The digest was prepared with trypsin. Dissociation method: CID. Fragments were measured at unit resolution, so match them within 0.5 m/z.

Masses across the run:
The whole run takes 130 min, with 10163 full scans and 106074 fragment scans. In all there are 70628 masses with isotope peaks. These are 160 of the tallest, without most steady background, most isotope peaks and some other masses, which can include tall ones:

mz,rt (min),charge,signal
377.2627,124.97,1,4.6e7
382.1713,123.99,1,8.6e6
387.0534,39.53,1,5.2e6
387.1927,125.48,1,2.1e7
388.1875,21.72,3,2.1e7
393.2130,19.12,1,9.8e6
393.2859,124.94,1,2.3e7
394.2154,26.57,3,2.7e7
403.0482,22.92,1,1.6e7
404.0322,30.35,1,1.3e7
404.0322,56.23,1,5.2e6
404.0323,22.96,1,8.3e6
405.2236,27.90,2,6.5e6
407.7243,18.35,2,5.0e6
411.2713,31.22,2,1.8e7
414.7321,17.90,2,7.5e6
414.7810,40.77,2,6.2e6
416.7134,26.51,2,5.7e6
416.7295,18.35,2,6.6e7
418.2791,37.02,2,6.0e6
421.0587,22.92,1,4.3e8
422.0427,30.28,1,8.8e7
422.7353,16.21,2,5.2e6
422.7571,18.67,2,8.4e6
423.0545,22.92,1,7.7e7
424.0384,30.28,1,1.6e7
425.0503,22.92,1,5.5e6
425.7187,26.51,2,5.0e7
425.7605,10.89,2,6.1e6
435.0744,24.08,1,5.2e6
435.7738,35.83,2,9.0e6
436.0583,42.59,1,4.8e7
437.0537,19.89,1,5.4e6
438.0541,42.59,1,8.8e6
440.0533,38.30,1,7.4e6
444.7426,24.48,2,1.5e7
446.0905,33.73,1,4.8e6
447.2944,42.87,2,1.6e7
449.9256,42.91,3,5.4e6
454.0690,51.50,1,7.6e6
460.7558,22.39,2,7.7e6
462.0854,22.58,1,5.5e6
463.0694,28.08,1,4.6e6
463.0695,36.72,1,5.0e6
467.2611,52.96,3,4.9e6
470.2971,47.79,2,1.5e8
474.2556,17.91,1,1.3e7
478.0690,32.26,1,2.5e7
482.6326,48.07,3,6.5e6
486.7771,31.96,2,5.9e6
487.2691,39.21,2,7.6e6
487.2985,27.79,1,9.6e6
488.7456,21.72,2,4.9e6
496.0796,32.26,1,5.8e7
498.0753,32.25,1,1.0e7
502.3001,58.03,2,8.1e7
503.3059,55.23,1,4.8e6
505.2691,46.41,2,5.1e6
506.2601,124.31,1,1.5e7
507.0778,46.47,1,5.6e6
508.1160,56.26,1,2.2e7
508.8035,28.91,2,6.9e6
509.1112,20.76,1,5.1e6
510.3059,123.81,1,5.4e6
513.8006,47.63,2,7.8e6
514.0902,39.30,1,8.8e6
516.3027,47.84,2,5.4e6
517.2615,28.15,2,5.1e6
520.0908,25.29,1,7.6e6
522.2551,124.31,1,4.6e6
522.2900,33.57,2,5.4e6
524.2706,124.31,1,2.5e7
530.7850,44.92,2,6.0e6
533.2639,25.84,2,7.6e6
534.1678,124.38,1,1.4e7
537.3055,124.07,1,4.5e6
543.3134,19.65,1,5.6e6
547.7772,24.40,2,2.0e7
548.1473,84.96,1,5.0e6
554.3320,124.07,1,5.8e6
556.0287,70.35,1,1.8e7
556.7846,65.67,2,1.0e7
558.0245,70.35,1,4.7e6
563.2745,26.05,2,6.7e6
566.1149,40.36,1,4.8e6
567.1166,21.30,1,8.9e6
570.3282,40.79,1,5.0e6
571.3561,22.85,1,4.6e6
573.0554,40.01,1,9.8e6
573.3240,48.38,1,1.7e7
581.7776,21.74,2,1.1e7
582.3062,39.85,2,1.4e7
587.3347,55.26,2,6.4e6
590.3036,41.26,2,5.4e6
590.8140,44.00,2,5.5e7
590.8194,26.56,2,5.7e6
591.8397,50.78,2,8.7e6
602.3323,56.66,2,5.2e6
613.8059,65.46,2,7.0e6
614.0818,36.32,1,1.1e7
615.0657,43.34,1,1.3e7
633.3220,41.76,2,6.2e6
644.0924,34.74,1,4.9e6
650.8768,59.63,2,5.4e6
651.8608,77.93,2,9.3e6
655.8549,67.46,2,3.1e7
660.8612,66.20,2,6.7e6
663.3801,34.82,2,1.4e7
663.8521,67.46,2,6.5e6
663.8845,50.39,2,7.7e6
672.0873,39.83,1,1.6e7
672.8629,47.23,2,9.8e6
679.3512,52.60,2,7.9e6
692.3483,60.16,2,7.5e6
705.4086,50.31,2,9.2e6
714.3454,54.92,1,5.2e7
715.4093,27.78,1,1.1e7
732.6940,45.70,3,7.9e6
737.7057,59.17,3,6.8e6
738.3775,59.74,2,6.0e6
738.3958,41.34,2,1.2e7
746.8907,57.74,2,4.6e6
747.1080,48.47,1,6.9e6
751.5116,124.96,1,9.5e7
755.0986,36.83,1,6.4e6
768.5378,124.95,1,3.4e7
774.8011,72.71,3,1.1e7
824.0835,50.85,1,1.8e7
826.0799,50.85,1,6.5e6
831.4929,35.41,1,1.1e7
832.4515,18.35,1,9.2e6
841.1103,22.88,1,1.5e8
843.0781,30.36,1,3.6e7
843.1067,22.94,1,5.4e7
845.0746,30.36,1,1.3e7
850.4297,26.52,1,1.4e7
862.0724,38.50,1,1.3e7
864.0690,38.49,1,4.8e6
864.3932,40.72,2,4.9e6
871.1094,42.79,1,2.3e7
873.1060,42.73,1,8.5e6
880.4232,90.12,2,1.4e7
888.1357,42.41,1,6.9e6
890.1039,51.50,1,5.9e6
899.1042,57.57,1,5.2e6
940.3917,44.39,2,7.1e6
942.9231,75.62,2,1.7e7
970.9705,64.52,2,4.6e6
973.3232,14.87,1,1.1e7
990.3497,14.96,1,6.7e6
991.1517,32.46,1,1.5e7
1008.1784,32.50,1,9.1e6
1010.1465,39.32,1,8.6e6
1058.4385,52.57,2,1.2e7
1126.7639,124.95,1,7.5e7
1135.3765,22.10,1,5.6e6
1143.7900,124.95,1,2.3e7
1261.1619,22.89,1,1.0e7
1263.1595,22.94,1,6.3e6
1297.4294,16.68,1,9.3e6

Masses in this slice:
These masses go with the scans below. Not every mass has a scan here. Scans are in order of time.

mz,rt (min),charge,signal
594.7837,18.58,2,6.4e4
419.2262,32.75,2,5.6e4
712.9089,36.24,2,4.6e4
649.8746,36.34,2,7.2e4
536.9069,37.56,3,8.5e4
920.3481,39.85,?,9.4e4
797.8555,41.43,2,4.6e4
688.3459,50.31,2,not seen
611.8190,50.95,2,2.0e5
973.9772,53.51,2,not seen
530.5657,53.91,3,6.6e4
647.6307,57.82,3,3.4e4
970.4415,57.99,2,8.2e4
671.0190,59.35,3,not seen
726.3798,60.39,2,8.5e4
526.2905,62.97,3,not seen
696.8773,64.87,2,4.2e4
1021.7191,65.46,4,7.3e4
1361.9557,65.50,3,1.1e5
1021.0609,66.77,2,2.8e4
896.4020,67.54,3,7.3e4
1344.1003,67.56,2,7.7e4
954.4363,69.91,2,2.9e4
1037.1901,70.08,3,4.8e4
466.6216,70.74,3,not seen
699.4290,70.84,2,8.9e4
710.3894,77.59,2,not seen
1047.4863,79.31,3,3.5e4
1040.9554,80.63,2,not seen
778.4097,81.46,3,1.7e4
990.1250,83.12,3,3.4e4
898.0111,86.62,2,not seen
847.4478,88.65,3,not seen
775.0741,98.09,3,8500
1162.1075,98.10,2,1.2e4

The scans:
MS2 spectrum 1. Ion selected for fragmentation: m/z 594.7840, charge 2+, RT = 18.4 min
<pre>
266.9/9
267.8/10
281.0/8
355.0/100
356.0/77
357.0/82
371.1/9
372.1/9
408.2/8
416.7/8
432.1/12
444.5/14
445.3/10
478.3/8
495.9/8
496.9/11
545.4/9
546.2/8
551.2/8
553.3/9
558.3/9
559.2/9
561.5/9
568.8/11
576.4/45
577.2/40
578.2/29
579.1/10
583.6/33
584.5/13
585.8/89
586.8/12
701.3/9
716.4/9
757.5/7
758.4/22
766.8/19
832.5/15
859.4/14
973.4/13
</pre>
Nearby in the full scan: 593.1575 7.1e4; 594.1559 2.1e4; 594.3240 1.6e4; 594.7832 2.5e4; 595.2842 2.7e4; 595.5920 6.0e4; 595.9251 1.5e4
Matches: {"NTNTGGPDGSIR": "firm, 99%"}
Assignments: 432.1 (y4); 701.3 (y7); 758.4 (y8); 859.4 (y9); 973.4 (y10); 478.3 (y10-H2O++); 585.8 (parent-H2O++)

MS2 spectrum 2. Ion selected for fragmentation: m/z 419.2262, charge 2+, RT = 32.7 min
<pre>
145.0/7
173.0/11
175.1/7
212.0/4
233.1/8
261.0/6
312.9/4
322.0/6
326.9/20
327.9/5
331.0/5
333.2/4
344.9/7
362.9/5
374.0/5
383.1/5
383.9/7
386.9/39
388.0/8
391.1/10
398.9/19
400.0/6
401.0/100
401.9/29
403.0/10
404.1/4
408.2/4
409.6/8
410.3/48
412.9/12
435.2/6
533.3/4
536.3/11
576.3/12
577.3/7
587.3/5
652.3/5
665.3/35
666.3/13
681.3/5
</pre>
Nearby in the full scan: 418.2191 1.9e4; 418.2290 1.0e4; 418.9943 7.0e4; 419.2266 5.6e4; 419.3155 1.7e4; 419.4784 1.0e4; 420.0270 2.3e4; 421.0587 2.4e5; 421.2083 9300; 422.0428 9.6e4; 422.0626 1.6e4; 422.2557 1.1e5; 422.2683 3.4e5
Matches: {"TAETLFR": "good, 85%"}
Assignments: 175.1 (y1); 322.0 (y2); 435.2 (y3); 536.3 (y4); 665.3 (y5); 333.2 (y5++); 173.0 (b2); 145.0 (a2); 410.3 (parent-H2O++); 666.3 (y5 M+1)

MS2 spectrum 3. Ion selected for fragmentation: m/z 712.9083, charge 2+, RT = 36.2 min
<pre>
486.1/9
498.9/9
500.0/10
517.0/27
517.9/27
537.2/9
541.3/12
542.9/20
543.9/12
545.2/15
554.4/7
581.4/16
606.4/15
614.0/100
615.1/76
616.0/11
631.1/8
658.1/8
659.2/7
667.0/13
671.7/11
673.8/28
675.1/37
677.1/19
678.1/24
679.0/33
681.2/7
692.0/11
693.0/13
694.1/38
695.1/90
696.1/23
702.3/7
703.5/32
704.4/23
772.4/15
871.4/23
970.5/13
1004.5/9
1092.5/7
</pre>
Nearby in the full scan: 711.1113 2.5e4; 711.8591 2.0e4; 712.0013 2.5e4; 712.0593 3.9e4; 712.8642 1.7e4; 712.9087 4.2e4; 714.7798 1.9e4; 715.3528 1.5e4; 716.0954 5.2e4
Matches: {"NVGALVVVKPGEDK": "firm, 99%"}
Assignments: 545.2 (y5); 772.4 (y7); 871.4 (y8); 970.5 (y9); 606.4 (y12++); 554.4 (b6); 517.9 (b11++); 537.2 (b6-NH3); 703.5 (parent-H2O++)

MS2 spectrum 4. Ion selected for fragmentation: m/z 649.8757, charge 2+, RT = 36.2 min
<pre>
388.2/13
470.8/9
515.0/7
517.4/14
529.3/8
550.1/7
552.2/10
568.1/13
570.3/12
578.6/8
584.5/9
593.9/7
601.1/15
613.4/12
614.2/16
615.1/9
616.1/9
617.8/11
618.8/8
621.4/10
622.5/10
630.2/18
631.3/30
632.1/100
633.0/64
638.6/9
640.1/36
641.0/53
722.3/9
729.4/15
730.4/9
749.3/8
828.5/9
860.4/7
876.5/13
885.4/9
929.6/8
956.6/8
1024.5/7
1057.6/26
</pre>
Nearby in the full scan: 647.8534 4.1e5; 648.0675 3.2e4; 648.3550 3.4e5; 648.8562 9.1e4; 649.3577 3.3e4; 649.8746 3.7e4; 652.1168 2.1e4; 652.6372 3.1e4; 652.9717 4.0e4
Matches: {"IQQTVQNVLQK": "firm, 99%"}
Assignments: 388.2 (y3); 729.4 (y6); 828.5 (y7); 929.6 (y8); 1057.6 (y9); 529.3 (y9++); 570.3 (b5); 1024.5 (b9); 552.2 (b5-H2O); 641.0 (parent-H2O++); 730.4 (y6 M+1)

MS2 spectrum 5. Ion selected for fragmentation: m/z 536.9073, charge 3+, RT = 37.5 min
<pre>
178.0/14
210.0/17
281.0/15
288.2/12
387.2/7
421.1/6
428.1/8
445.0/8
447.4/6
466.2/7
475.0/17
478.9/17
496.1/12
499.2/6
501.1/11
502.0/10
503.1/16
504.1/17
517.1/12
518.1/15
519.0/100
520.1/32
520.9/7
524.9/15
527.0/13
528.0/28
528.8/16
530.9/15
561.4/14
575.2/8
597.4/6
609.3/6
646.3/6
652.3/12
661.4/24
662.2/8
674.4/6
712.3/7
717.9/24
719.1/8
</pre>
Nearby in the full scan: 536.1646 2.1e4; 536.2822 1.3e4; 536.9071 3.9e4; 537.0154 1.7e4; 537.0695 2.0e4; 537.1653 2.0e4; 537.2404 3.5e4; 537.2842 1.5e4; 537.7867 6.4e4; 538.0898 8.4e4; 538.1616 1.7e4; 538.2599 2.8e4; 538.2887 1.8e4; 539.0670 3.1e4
Matches: {"SSLQDHFSSC(cam)GDIR": "good, 90%"}
Assignments: 597.4 (y10++); 575.2 (b10++); 288.2 (y2 or b3); 652.3 (b12-H2O++ or y11-H2O++); 661.4 (b12++ or y11++); 717.9 (y12++ or b13++)

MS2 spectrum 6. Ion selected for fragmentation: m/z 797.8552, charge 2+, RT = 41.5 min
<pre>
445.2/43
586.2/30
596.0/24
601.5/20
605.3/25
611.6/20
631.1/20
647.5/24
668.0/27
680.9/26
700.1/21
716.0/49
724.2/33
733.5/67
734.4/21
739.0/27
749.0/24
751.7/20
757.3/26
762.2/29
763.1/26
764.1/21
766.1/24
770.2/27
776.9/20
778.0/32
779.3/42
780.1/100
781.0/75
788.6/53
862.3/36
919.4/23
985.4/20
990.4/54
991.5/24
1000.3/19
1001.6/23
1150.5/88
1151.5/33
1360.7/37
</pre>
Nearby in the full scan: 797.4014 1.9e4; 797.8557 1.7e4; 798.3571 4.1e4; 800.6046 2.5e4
Matches: {"KEQEAFEGAC(cam)PISE": "firm, 99%"}
Assignments: 445.2 (y4); 605.3 (y5); 862.3 (y8); 586.2 (b5); 919.4 (b8); 990.4 (b9); 1150.5 (b10); 1360.7 (b12); 680.9 (b12++); 724.2 (b13++); 733.5 (b6 or y7); 788.6 (parent-H2O++); 991.5 (b9 M+1); 1151.5 (b10 M+1)

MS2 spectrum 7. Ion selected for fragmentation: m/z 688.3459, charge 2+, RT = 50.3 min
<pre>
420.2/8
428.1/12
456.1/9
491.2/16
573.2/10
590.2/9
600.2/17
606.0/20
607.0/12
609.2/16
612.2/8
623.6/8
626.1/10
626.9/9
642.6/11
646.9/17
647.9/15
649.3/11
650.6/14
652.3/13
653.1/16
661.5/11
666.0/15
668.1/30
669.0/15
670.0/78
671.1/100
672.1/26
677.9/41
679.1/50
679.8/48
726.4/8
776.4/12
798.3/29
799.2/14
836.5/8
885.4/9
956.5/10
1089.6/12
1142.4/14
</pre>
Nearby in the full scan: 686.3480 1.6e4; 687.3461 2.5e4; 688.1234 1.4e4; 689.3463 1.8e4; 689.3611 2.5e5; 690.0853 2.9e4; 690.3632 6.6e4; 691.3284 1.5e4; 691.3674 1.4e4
Matches: {"SAQAEIDAVAWSK": "good, 95%"}
Assignments: 420.2 (y3); 491.2 (y4); 590.2 (y5); 776.4 (y7); 1089.6 (y10); 609.2 (y11++); 600.2 (b6); 885.4 (b9); 956.5 (b10); 1142.4 (b11); 573.2 (y5-NH3); 679.1 (parent-H2O++)

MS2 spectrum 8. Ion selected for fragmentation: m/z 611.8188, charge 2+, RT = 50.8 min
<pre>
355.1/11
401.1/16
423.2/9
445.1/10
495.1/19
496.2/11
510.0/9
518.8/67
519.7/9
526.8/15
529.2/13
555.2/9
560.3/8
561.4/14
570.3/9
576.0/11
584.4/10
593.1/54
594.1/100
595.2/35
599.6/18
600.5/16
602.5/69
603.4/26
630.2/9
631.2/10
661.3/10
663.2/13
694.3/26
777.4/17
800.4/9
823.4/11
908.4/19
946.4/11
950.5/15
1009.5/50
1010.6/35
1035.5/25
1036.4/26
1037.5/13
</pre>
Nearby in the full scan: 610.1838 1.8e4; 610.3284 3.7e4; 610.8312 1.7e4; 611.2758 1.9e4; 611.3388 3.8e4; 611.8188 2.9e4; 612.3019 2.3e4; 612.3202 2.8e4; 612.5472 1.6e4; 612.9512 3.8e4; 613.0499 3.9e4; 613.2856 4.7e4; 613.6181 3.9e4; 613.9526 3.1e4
Matches: {"SVQDVTGLEFK": "firm, 99%"}
Assignments: 423.2 (y3); 593.1 (y5); 694.3 (y6); 908.4 (y8); 1036.4 (y9); 518.8 (y9++); 529.2 (b5); 630.2 (b6); 800.4 (b8); 602.5 (parent-H2O++); 1037.5 (y9 M+1)

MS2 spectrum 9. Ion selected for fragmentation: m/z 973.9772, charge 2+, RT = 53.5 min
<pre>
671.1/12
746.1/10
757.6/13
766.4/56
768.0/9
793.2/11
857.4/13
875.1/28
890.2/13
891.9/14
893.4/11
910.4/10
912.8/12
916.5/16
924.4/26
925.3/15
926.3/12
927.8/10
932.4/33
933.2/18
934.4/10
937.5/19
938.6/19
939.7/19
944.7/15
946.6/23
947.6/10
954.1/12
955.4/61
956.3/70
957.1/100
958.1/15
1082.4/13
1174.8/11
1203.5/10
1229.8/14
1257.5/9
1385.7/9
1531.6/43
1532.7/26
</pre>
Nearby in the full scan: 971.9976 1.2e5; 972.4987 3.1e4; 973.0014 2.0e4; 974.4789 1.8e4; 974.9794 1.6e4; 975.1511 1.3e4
Matches: {"TSNIPQSSDC(cam)LGAENLIK": "tentative, 60%"}
Assignments: 857.4 (y8); 1531.6 (y14); 766.4 (y14++); 1203.5 (b11); 1532.7 (y14 M+1)

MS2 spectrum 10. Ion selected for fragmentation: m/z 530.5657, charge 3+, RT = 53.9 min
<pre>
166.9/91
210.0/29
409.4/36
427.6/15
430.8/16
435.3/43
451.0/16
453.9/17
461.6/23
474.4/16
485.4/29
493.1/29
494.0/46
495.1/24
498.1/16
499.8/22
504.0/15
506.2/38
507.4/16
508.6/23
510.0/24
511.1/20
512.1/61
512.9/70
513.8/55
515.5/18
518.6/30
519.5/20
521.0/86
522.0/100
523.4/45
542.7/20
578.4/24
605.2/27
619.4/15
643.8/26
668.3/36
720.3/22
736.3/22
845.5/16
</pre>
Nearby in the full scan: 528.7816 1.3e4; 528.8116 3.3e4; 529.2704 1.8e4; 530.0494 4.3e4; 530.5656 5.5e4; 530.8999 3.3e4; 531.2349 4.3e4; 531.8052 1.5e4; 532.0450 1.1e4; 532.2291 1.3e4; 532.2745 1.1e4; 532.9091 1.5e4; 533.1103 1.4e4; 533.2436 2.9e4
Matches: {"HIGNDM(ox)WDVAMER": "fair, 70%", "HIGNDMW(ox)DVAMER": "speculative, 25%"}
Localization is not certain.
Assignments (best match): 435.3 (y3); 506.2 (y4); 605.2 (y5); 720.3 (y6); 453.9 (y7++); 493.1 (b8++); 542.7 (b9++); 578.4 (b10++); 643.8 (b11++); 507.4 (y4 M+1)

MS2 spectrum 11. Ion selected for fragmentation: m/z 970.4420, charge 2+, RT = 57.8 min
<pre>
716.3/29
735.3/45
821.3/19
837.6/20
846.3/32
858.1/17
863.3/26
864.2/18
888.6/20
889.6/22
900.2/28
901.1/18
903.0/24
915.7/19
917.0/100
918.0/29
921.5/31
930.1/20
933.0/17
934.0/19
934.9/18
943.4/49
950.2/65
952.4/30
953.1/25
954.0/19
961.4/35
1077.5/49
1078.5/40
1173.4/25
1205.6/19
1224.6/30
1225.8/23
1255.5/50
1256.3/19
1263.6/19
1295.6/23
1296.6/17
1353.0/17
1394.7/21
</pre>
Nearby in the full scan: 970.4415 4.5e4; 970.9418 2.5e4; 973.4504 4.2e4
Matches: {"VSDDEVAFLTQGDATDEK": "good, 90%"}
Assignments: 735.3 (y7); 1077.5 (y10); 1224.6 (y11); 1295.6 (y12); 1394.7 (y13); 716.3 (b7); 1205.6 (b11); 863.3 (y8 or b8); 961.4 (parent-H2O++); 1078.5 (y10 M+1); 1225.8 (y11 M+1); 1296.6 (y12 M+1)

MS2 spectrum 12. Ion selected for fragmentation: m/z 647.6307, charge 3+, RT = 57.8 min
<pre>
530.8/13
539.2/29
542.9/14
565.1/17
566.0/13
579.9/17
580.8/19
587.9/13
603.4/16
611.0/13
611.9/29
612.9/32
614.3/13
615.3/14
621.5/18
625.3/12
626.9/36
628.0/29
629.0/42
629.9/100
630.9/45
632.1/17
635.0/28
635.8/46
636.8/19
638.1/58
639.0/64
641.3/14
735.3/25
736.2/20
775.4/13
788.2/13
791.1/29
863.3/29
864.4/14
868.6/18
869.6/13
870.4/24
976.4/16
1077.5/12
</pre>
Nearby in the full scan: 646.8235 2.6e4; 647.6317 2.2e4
Matches: {"VSDDEVAFLTQGDATDEK at M+1": "fair, 75%"}
Assignments: 735.3 (y7); 612.9 (y11++); 976.4 (b9); 603.4 (b11++); 775.4 (b15++); 539.2 (y10++ or b10++); 863.3 (y8 or b8); 1077.5 (y10 or b10); 641.3 (parent-H2O+++)

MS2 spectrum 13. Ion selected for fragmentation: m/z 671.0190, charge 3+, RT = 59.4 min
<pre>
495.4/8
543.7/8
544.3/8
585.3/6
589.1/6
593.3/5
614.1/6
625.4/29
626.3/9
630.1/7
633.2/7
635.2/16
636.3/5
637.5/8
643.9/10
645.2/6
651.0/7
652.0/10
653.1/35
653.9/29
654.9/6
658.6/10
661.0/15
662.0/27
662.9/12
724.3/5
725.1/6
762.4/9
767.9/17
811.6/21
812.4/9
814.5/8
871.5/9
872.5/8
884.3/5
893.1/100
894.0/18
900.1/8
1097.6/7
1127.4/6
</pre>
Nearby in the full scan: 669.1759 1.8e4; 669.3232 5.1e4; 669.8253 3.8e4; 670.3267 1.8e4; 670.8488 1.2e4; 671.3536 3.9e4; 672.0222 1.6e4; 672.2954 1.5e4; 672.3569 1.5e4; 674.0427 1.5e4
Matches: {"ILYSSVVYPHNYGFVPR": "firm, 98%"}
Assignments: 495.4 (y8++); 543.7 (y9++); 625.4 (y10++); 724.3 (y12++); 767.9 (y13++); 811.6 (y14++); 893.1 (y15++); 762.4 (b7); 637.5 (b11++)

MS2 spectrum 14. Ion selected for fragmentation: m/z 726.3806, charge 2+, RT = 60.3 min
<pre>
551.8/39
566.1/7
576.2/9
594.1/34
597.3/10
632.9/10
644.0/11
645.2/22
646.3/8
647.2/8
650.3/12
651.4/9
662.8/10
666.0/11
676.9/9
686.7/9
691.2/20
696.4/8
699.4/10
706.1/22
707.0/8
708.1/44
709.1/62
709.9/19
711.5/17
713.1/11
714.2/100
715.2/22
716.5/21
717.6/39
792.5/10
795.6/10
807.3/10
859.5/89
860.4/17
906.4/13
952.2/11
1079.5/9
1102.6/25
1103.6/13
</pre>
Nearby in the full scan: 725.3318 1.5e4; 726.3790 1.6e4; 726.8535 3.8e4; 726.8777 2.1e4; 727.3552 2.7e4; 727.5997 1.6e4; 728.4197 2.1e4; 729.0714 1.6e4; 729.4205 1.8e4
Matches: {"YGEPVNFGTLVAGK": "good, 90%"}
Assignments: 645.2 (y7); 792.5 (y8); 906.4 (y9); 1102.6 (y11); 551.8 (y11++); 807.3 (b7); 717.6 (parent-H2O++); 646.3 (y7 M+1); 1103.6 (y11 M+1)

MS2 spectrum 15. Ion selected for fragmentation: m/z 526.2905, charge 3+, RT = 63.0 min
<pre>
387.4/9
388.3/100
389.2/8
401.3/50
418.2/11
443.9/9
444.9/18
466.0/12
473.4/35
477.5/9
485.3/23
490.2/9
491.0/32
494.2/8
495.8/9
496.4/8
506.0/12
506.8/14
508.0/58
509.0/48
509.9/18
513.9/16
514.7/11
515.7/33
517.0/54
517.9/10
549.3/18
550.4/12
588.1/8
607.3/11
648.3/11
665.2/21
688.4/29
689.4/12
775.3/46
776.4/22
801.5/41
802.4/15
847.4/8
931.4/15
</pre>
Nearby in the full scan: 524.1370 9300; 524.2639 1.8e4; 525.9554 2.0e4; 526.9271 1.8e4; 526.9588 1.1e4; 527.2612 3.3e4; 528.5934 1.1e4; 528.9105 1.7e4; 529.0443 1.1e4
Matches: {"KDPLAYLPAGFVER at M+1": "fair, 65%"}
Assignments: 607.3 (y5); 775.3 (y7); 388.3 (y7++); 444.9 (y8++); 688.4 (b6); 801.5 (b7); 401.3 (b7++); 485.3 (b9++); 513.9 (b10++); 689.4 (b6 M+1); 776.4 (y7 M+1); 802.4 (b7 M+1)

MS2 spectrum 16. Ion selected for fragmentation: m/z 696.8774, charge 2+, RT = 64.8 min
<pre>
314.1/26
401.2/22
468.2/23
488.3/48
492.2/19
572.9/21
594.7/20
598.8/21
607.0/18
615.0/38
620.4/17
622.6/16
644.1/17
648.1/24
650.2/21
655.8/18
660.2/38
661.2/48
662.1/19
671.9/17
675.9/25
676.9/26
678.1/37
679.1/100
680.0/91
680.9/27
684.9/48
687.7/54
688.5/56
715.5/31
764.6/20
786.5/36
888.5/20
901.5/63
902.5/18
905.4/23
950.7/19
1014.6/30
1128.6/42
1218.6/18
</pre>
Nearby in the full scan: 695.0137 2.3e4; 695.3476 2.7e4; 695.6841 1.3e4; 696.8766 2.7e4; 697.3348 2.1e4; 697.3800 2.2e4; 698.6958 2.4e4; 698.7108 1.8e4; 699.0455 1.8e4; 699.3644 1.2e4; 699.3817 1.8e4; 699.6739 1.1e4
Matches: {"TYNLDANLSLLR": "firm, 99%"}
Assignments: 401.2 (y3); 488.3 (y4); 715.5 (y6); 786.5 (y7); 901.5 (y8); 1014.6 (y9); 1128.6 (y10); 492.2 (b4); 905.4 (b8); 1218.6 (b11); 660.2 (b6-H2O); 888.5 (b8-NH3); 687.7 (parent-H2O++); 902.5 (y8 M+1)

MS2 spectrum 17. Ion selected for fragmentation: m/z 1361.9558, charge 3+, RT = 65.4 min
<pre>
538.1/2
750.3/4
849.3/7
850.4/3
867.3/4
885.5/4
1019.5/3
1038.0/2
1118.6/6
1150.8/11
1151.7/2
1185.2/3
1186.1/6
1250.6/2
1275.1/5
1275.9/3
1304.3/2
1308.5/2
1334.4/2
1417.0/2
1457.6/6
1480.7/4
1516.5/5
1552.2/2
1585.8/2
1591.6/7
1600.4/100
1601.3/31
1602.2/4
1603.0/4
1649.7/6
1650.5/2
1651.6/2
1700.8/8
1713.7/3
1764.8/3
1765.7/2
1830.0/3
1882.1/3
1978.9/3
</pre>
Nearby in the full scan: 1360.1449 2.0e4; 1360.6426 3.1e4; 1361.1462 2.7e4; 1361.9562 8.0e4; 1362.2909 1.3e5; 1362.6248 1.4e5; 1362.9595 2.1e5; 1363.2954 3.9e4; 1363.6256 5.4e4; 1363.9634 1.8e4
Matches: {"EPEAEETVPAAEESDEAPEETEEKPEIVIETAPADFR": "good, 90%"}
Assignments: 1019.5 (y9); 1118.6 (y10); 1457.6 (y13); 1585.8 (y14); 1150.8 (y20++); 1308.5 (y23++); 1480.7 (y26++); 1516.5 (y27++); 1600.4 (y29++); 1649.7 (y30++); 1764.8 (y32++); 885.5 (b8); 1713.7 (b16); 1882.1 (b35++); 538.1 (b5-H2O); 867.3 (b8-H2O)

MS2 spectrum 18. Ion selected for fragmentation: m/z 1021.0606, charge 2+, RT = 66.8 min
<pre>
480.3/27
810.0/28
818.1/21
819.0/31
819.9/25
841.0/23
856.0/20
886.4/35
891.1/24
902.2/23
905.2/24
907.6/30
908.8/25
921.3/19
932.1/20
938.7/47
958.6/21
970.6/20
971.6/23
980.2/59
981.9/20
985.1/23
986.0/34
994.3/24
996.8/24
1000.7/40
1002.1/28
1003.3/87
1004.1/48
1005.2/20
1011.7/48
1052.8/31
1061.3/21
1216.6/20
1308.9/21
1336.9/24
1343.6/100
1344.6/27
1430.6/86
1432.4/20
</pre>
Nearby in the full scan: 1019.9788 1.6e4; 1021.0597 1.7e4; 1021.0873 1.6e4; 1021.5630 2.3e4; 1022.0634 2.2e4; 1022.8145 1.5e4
Matches: {"SIILAISPANQDIATSDAIK": "fair, 70%"}
Assignments: 1061.3 (y10); 1343.6 (y13); 1430.6 (y14); 921.3 (y18++); 1336.9 (b13); 480.3 (b5-H2O); 1011.7 (parent-H2O++); 1344.6 (y13 M+1)

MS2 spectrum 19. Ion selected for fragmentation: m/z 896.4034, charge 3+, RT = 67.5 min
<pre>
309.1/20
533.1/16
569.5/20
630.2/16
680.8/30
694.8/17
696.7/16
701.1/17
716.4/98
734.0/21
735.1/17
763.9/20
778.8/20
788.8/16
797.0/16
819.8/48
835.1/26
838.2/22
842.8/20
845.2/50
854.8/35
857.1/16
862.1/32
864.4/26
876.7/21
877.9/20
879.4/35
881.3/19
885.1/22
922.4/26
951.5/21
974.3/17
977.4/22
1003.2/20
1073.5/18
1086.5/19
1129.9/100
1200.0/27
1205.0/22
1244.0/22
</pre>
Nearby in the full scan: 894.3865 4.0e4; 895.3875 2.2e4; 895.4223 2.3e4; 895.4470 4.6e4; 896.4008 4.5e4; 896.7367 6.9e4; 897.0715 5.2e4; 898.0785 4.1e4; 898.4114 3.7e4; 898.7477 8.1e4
Matches: {"SLDLSPDAAVEEEEEVEEPEVDEK": "good, 90%"}
Assignments: 716.4 (y6); 845.2 (y7); 974.3 (y8); 1073.5 (y9); 1086.5 (y19++); 1129.9 (y20++); 1244.0 (y22++); 922.4 (b17++); 951.5 (b10-H2O)

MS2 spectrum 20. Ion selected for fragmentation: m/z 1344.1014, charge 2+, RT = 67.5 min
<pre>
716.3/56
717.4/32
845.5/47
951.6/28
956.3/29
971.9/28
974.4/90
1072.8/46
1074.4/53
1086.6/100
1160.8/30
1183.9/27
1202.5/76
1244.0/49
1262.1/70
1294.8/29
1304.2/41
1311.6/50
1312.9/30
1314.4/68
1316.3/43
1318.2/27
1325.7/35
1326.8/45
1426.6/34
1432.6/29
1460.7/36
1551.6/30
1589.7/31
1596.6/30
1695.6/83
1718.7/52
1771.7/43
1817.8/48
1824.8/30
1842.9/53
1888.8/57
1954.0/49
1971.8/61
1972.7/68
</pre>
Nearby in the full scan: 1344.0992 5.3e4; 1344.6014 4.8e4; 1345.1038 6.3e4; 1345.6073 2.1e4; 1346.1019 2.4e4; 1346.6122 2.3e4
Same neutral mass as scan 19, at another charge and at about the same time. The peaks in common include that scan's y6, y7, y8, y19++ and y22++.
Matches: {"SLDLSPDAAVEEEEEVEEPEVDEK": "good, 90%"}
Assignments: 716.3 (y6); 845.5 (y7); 974.4 (y8); 1202.5 (y10); 1460.7 (y12); 1589.7 (y13); 1718.7 (y14); 1817.8 (y15); 1888.8 (y16); 1086.6 (y19++); 1244.0 (y22++); 1842.9 (b17); 1971.8 (b18); 951.6 (b10-H2O); 1596.6 (b15-H2O); 1824.8 (b17-H2O); 971.9 (y17-H2O++ or y17-NH3++); 717.4 (y6 M+1); 1972.7 (b18 M+1)

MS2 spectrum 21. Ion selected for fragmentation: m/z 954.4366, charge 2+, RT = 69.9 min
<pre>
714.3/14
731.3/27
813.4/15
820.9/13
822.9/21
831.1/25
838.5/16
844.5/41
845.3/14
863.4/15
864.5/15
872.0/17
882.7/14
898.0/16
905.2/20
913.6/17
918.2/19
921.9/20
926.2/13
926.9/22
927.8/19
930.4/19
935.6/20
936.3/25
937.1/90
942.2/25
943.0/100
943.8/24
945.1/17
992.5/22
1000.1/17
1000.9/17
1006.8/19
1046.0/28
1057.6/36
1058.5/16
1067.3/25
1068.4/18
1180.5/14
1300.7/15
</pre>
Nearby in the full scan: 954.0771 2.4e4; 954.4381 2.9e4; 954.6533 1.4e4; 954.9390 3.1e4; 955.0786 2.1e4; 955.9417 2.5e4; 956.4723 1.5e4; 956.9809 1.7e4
Matches: {"WLDANQLGEVDEFEDK": "tentative, 55%"}
Assignments: 1067.3 (y9); 1180.5 (y10); 863.4 (y7-H2O); 813.4 (a7); 1068.4 (y9 M+1)

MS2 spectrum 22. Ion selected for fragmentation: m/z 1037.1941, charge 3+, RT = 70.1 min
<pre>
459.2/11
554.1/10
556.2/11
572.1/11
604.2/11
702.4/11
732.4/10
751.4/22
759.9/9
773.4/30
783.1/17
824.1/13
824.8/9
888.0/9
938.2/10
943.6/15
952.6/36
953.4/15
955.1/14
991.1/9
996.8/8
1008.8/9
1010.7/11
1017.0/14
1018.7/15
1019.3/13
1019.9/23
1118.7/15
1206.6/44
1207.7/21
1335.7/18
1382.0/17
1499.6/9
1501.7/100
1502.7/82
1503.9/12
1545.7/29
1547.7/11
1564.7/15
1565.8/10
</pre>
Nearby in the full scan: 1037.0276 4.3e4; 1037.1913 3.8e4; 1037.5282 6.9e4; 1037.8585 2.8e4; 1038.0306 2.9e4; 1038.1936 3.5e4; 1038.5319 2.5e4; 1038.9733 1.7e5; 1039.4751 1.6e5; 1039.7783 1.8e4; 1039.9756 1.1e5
Matches: {"KGPGTTAEPEAPVIDTPIEPADTVFDISGGK": "tentative, 60%"}
Assignments: 1206.6 (y12); 1335.7 (y13); 1545.7 (y15); 773.4 (y15++); 824.1 (y16++); 938.2 (y18++); 732.4 (b15++); 1564.7 (b16); 783.1 (b16++); 888.0 (b18++); 952.6 (b19++); 1382.0 (b27++); 1118.7 (b12-H2O); 943.6 (b19-H2O++); 1207.7 (y12 M+1); 1565.8 (b16 M+1)

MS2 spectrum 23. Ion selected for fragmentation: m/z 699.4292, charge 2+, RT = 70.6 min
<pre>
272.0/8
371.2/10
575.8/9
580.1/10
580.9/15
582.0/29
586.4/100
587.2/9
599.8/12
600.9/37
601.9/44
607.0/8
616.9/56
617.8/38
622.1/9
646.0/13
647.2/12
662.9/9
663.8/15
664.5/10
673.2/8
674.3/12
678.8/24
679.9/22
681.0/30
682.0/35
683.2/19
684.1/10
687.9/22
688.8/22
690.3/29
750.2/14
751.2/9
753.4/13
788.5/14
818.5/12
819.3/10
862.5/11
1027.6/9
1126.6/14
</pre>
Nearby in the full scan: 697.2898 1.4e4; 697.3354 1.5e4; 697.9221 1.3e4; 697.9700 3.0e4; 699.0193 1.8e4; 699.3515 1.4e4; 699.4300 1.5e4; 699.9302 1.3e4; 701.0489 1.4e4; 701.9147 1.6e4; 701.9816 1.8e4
Matches: {"LLPLVQSIYVPR": "firm, 99%"}
Assignments: 272.0 (y2); 371.2 (y3); 862.5 (y7); 586.4 (y10++); 664.5 (b6); 1027.6 (b9); 1126.6 (b10); 690.3 (parent-H2O++)

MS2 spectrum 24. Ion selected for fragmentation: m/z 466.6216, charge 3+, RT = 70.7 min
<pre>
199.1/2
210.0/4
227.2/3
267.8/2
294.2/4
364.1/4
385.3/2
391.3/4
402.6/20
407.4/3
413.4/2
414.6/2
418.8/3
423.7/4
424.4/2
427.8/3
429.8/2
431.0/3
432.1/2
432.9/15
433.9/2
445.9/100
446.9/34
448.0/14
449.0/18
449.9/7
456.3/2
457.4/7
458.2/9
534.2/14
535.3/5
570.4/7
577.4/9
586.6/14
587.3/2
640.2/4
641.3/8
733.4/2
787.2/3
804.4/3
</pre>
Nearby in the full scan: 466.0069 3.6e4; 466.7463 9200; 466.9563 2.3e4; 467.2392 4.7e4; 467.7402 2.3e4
Matches: {"LLPLVQSIYVPR": "good, 85%"}
Assignments: 534.2 (y4); 267.8 (y4++); 586.6 (y10++); 227.2 (b2); 432.9 (b8++); 577.4 (y10-H2O++); 535.3 (y4 M+1)

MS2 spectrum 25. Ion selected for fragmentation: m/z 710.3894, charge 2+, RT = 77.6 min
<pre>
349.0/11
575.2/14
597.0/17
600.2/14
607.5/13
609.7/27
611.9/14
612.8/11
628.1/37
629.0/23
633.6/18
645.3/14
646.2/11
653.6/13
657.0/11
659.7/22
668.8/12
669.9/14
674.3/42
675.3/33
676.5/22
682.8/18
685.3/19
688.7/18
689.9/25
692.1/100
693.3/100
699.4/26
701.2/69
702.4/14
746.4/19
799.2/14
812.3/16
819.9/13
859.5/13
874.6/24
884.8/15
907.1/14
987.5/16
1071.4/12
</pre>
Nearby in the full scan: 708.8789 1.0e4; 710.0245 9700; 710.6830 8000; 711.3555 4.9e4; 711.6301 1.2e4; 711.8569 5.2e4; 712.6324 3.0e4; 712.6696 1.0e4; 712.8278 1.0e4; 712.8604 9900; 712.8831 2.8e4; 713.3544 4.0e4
Matches: {"FGDILEAVIISDK": "firm, 99%"}
Assignments: 575.2 (y5); 674.3 (y6); 874.6 (y8); 987.5 (y9); 746.4 (b7); 701.2 (parent-H2O++)

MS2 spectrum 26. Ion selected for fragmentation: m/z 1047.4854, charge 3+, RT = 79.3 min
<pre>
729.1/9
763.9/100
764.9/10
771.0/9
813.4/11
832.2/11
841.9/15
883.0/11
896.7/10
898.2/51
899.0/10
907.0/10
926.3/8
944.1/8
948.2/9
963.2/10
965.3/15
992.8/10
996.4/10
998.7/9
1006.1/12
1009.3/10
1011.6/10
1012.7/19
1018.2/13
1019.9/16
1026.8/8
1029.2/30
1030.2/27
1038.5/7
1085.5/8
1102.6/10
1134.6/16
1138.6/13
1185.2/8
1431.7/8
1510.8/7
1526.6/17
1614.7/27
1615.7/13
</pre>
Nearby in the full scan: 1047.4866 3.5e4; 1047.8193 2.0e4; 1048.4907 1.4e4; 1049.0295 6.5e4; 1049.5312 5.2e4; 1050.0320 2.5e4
Matches: {"NAISSADITDEVELGVPGEAFNFSQC(cam)QNK": "good, 90%"}
Assignments: 1526.6 (y13); 763.9 (y13++); 813.4 (y14++); 841.9 (y15++); 898.2 (y16++); 963.2 (y17++); 1012.7 (y18++); 1134.6 (y20++); 1185.2 (y21++); 1614.7 (b16); 1431.7 (b27-H2O++); 1615.7 (b16 M+1)

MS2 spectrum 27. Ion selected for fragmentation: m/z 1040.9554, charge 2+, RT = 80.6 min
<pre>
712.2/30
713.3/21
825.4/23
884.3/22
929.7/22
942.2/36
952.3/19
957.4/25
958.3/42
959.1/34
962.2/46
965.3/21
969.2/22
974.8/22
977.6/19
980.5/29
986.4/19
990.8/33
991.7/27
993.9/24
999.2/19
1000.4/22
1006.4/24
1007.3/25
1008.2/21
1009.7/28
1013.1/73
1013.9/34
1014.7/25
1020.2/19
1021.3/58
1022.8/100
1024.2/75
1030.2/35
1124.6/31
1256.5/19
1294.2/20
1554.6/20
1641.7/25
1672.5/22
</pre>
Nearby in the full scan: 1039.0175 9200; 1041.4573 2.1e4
Matches: {"FYESWEDSPDIGFVMMK": "good, 90%"}
Assignments: 712.2 (y6); 825.4 (y7); 1124.6 (y10); 1554.6 (y13); 1641.7 (y14); 957.4 (b7); 1256.5 (b10); 1672.5 (b14)

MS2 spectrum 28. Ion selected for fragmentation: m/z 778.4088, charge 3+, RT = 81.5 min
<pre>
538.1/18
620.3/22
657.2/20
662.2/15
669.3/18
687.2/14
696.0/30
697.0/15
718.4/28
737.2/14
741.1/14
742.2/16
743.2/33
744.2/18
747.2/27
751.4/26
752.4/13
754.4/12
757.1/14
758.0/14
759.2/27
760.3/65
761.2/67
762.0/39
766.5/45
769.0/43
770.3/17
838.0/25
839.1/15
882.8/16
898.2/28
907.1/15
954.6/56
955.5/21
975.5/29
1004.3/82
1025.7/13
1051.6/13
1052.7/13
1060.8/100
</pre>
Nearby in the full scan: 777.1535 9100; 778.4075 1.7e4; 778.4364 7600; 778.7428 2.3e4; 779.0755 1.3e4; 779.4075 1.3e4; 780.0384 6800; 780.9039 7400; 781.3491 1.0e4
Matches: {"VNLVDSNVRPLEVFMC(cam)SVVR": "good, 90%"}
Assignments: 751.4 (y6); 898.2 (y7); 747.2 (y12++); 954.6 (y16++); 1004.3 (y17++); 1060.8 (y18++); 742.2 (b7); 718.4 (b13++); 620.3 (y5 or y10++); 669.3 (y11++ or b12++); 752.4 (y6 M+1)

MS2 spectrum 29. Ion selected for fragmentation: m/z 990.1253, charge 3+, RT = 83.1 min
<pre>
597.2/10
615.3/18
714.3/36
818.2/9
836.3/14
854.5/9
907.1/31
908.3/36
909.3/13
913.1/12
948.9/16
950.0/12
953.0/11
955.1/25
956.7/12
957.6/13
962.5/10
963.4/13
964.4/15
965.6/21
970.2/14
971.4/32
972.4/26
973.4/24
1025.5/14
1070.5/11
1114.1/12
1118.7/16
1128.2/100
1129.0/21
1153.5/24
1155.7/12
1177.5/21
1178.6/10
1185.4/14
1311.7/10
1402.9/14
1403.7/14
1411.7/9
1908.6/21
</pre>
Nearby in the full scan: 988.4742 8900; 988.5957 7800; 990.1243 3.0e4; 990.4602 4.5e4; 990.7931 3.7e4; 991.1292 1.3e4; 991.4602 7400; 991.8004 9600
Matches: {"VISSEVVPDVQPAMDAMEYAEC(cam)EATVK": "good, 90%"}
Assignments: 836.3 (y7); 908.3 (y16++); 1128.2 (y20++); 1177.5 (y21++); 615.3 (b6); 714.3 (b7); 1025.5 (b10); 1153.5 (b11); 1311.7 (b24++); 1411.7 (b26++); 818.2 (y7-H2O); 963.4 (y17-H2O++); 597.2 (b6-H2O); 1070.5 (y9 or y19-H2O++)

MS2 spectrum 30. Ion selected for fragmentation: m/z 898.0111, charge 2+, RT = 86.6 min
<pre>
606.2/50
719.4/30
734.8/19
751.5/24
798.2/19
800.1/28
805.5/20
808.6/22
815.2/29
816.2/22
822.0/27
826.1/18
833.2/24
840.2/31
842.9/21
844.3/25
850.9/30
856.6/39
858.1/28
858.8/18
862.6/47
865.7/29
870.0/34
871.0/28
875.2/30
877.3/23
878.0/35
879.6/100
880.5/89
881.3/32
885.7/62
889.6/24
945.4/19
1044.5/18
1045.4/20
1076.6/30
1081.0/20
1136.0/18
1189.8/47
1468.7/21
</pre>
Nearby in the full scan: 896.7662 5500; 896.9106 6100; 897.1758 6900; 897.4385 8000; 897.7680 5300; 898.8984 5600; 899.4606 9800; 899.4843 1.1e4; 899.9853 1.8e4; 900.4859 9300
Matches: {"LNVPVDLVLLLNQC(cam)GK": "good, 90%"}
Assignments: 606.2 (y5); 719.4 (y6); 945.4 (y8); 1044.5 (y9); 1468.7 (y13); 751.5 (b7); 1076.6 (b10); 1189.8 (b11)

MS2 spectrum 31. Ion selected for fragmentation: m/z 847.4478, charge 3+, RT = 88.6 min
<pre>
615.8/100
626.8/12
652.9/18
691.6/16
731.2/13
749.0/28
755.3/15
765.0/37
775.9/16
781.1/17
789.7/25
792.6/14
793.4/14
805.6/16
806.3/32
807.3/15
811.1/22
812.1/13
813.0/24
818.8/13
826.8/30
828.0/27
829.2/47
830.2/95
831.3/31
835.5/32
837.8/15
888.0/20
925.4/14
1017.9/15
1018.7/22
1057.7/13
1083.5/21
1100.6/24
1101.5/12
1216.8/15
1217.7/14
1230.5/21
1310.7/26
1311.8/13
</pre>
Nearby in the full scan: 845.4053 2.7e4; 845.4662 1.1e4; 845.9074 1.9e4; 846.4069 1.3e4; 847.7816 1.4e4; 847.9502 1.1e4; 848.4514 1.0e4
Matches: {"IISLGIGDTTEPIPEVITNAMAER": "good, 90%"}
Assignments: 792.6 (y7); 1230.5 (y11); 615.8 (y11++); 1057.7 (y20++); 1100.6 (b11); 1310.7 (b13); 818.8 (b16++); 925.4 (b18++); 1017.9 (b20++); 1083.5 (b21++); 1101.5 (b11 M+1); 1311.8 (b13 M+1)

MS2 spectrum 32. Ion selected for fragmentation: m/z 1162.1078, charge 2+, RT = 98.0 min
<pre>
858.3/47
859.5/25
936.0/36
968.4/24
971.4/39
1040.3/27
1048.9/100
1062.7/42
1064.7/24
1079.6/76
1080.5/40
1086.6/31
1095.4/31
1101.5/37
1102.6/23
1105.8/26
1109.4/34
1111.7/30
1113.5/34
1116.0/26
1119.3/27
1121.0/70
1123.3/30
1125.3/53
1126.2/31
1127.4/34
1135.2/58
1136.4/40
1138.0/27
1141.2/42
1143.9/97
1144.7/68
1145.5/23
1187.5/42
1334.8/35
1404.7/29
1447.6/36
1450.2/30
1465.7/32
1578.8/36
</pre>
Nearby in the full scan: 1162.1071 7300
Matches: {"EGSGILTSMLFSELPISELTAK": "good, 90%"}
Assignments: 858.3 (y8); 971.4 (y9); 1187.5 (y11); 1334.8 (y12); 1447.6 (y13); 1578.8 (y14); 1136.4 (b11); 1465.7 (b14); 859.5 (y8 M+1)

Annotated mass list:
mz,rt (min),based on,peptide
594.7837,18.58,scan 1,NTNTGGPDGSIR
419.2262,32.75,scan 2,TAETLFR
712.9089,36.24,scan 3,NVGALVVVKPGEDK
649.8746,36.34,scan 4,IQQTVQNVLQK
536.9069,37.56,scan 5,SSLQDHFSSC(cam)GDIR
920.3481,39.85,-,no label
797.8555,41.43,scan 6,KEQEAFEGAC(cam)PISE
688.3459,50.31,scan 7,SAQAEIDAVAWSK
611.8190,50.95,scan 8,SVQDVTGLEFK
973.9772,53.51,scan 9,TSNIPQSSDC(cam)LGAENLIK (uncertain)
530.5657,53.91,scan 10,HIGNDM(ox)WDVAMER (site uncertain)
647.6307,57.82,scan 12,VSDDEVAFLTQGDATDEK at M+1 (uncertain)
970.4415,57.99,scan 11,VSDDEVAFLTQGDATDEK
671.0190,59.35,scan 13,ILYSSVVYPHNYGFVPR
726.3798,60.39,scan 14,YGEPVNFGTLVAGK
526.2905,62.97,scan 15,KDPLAYLPAGFVER at M+1 (uncertain)
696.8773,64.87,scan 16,TYNLDANLSLLR
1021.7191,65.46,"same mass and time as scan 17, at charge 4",EPEAEETVPAAEESDEAPEETEEKPEIVIETAPADFR
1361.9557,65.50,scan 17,EPEAEETVPAAEESDEAPEETEEKPEIVIETAPADFR
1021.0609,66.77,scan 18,SIILAISPANQDIATSDAIK (uncertain)
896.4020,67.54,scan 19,SLDLSPDAAVEEEEEVEEPEVDEK
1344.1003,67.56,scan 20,SLDLSPDAAVEEEEEVEEPEVDEK
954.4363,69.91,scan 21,WLDANQLGEVDEFEDK (uncertain)
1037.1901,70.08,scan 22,KGPGTTAEPEAPVIDTPIEPADTVFDISGGK (uncertain)
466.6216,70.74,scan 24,LLPLVQSIYVPR
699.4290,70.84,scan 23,LLPLVQSIYVPR
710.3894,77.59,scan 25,FGDILEAVIISDK
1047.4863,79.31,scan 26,NAISSADITDEVELGVPGEAFNFSQC(cam)QNK
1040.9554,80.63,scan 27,FYESWEDSPDIGFVMMK
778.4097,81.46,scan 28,VNLVDSNVRPLEVFMC(cam)SVVR
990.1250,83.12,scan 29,VISSEVVPDVQPAMDAMEYAEC(cam)EATVK
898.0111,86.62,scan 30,LNVPVDLVLLLNQC(cam)GK
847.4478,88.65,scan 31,IISLGIGDTTEPIPEVITNAMAER
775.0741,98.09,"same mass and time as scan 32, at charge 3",EGSGILTSMLFSELPISELTAK
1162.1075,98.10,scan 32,EGSGILTSMLFSELPISELTAK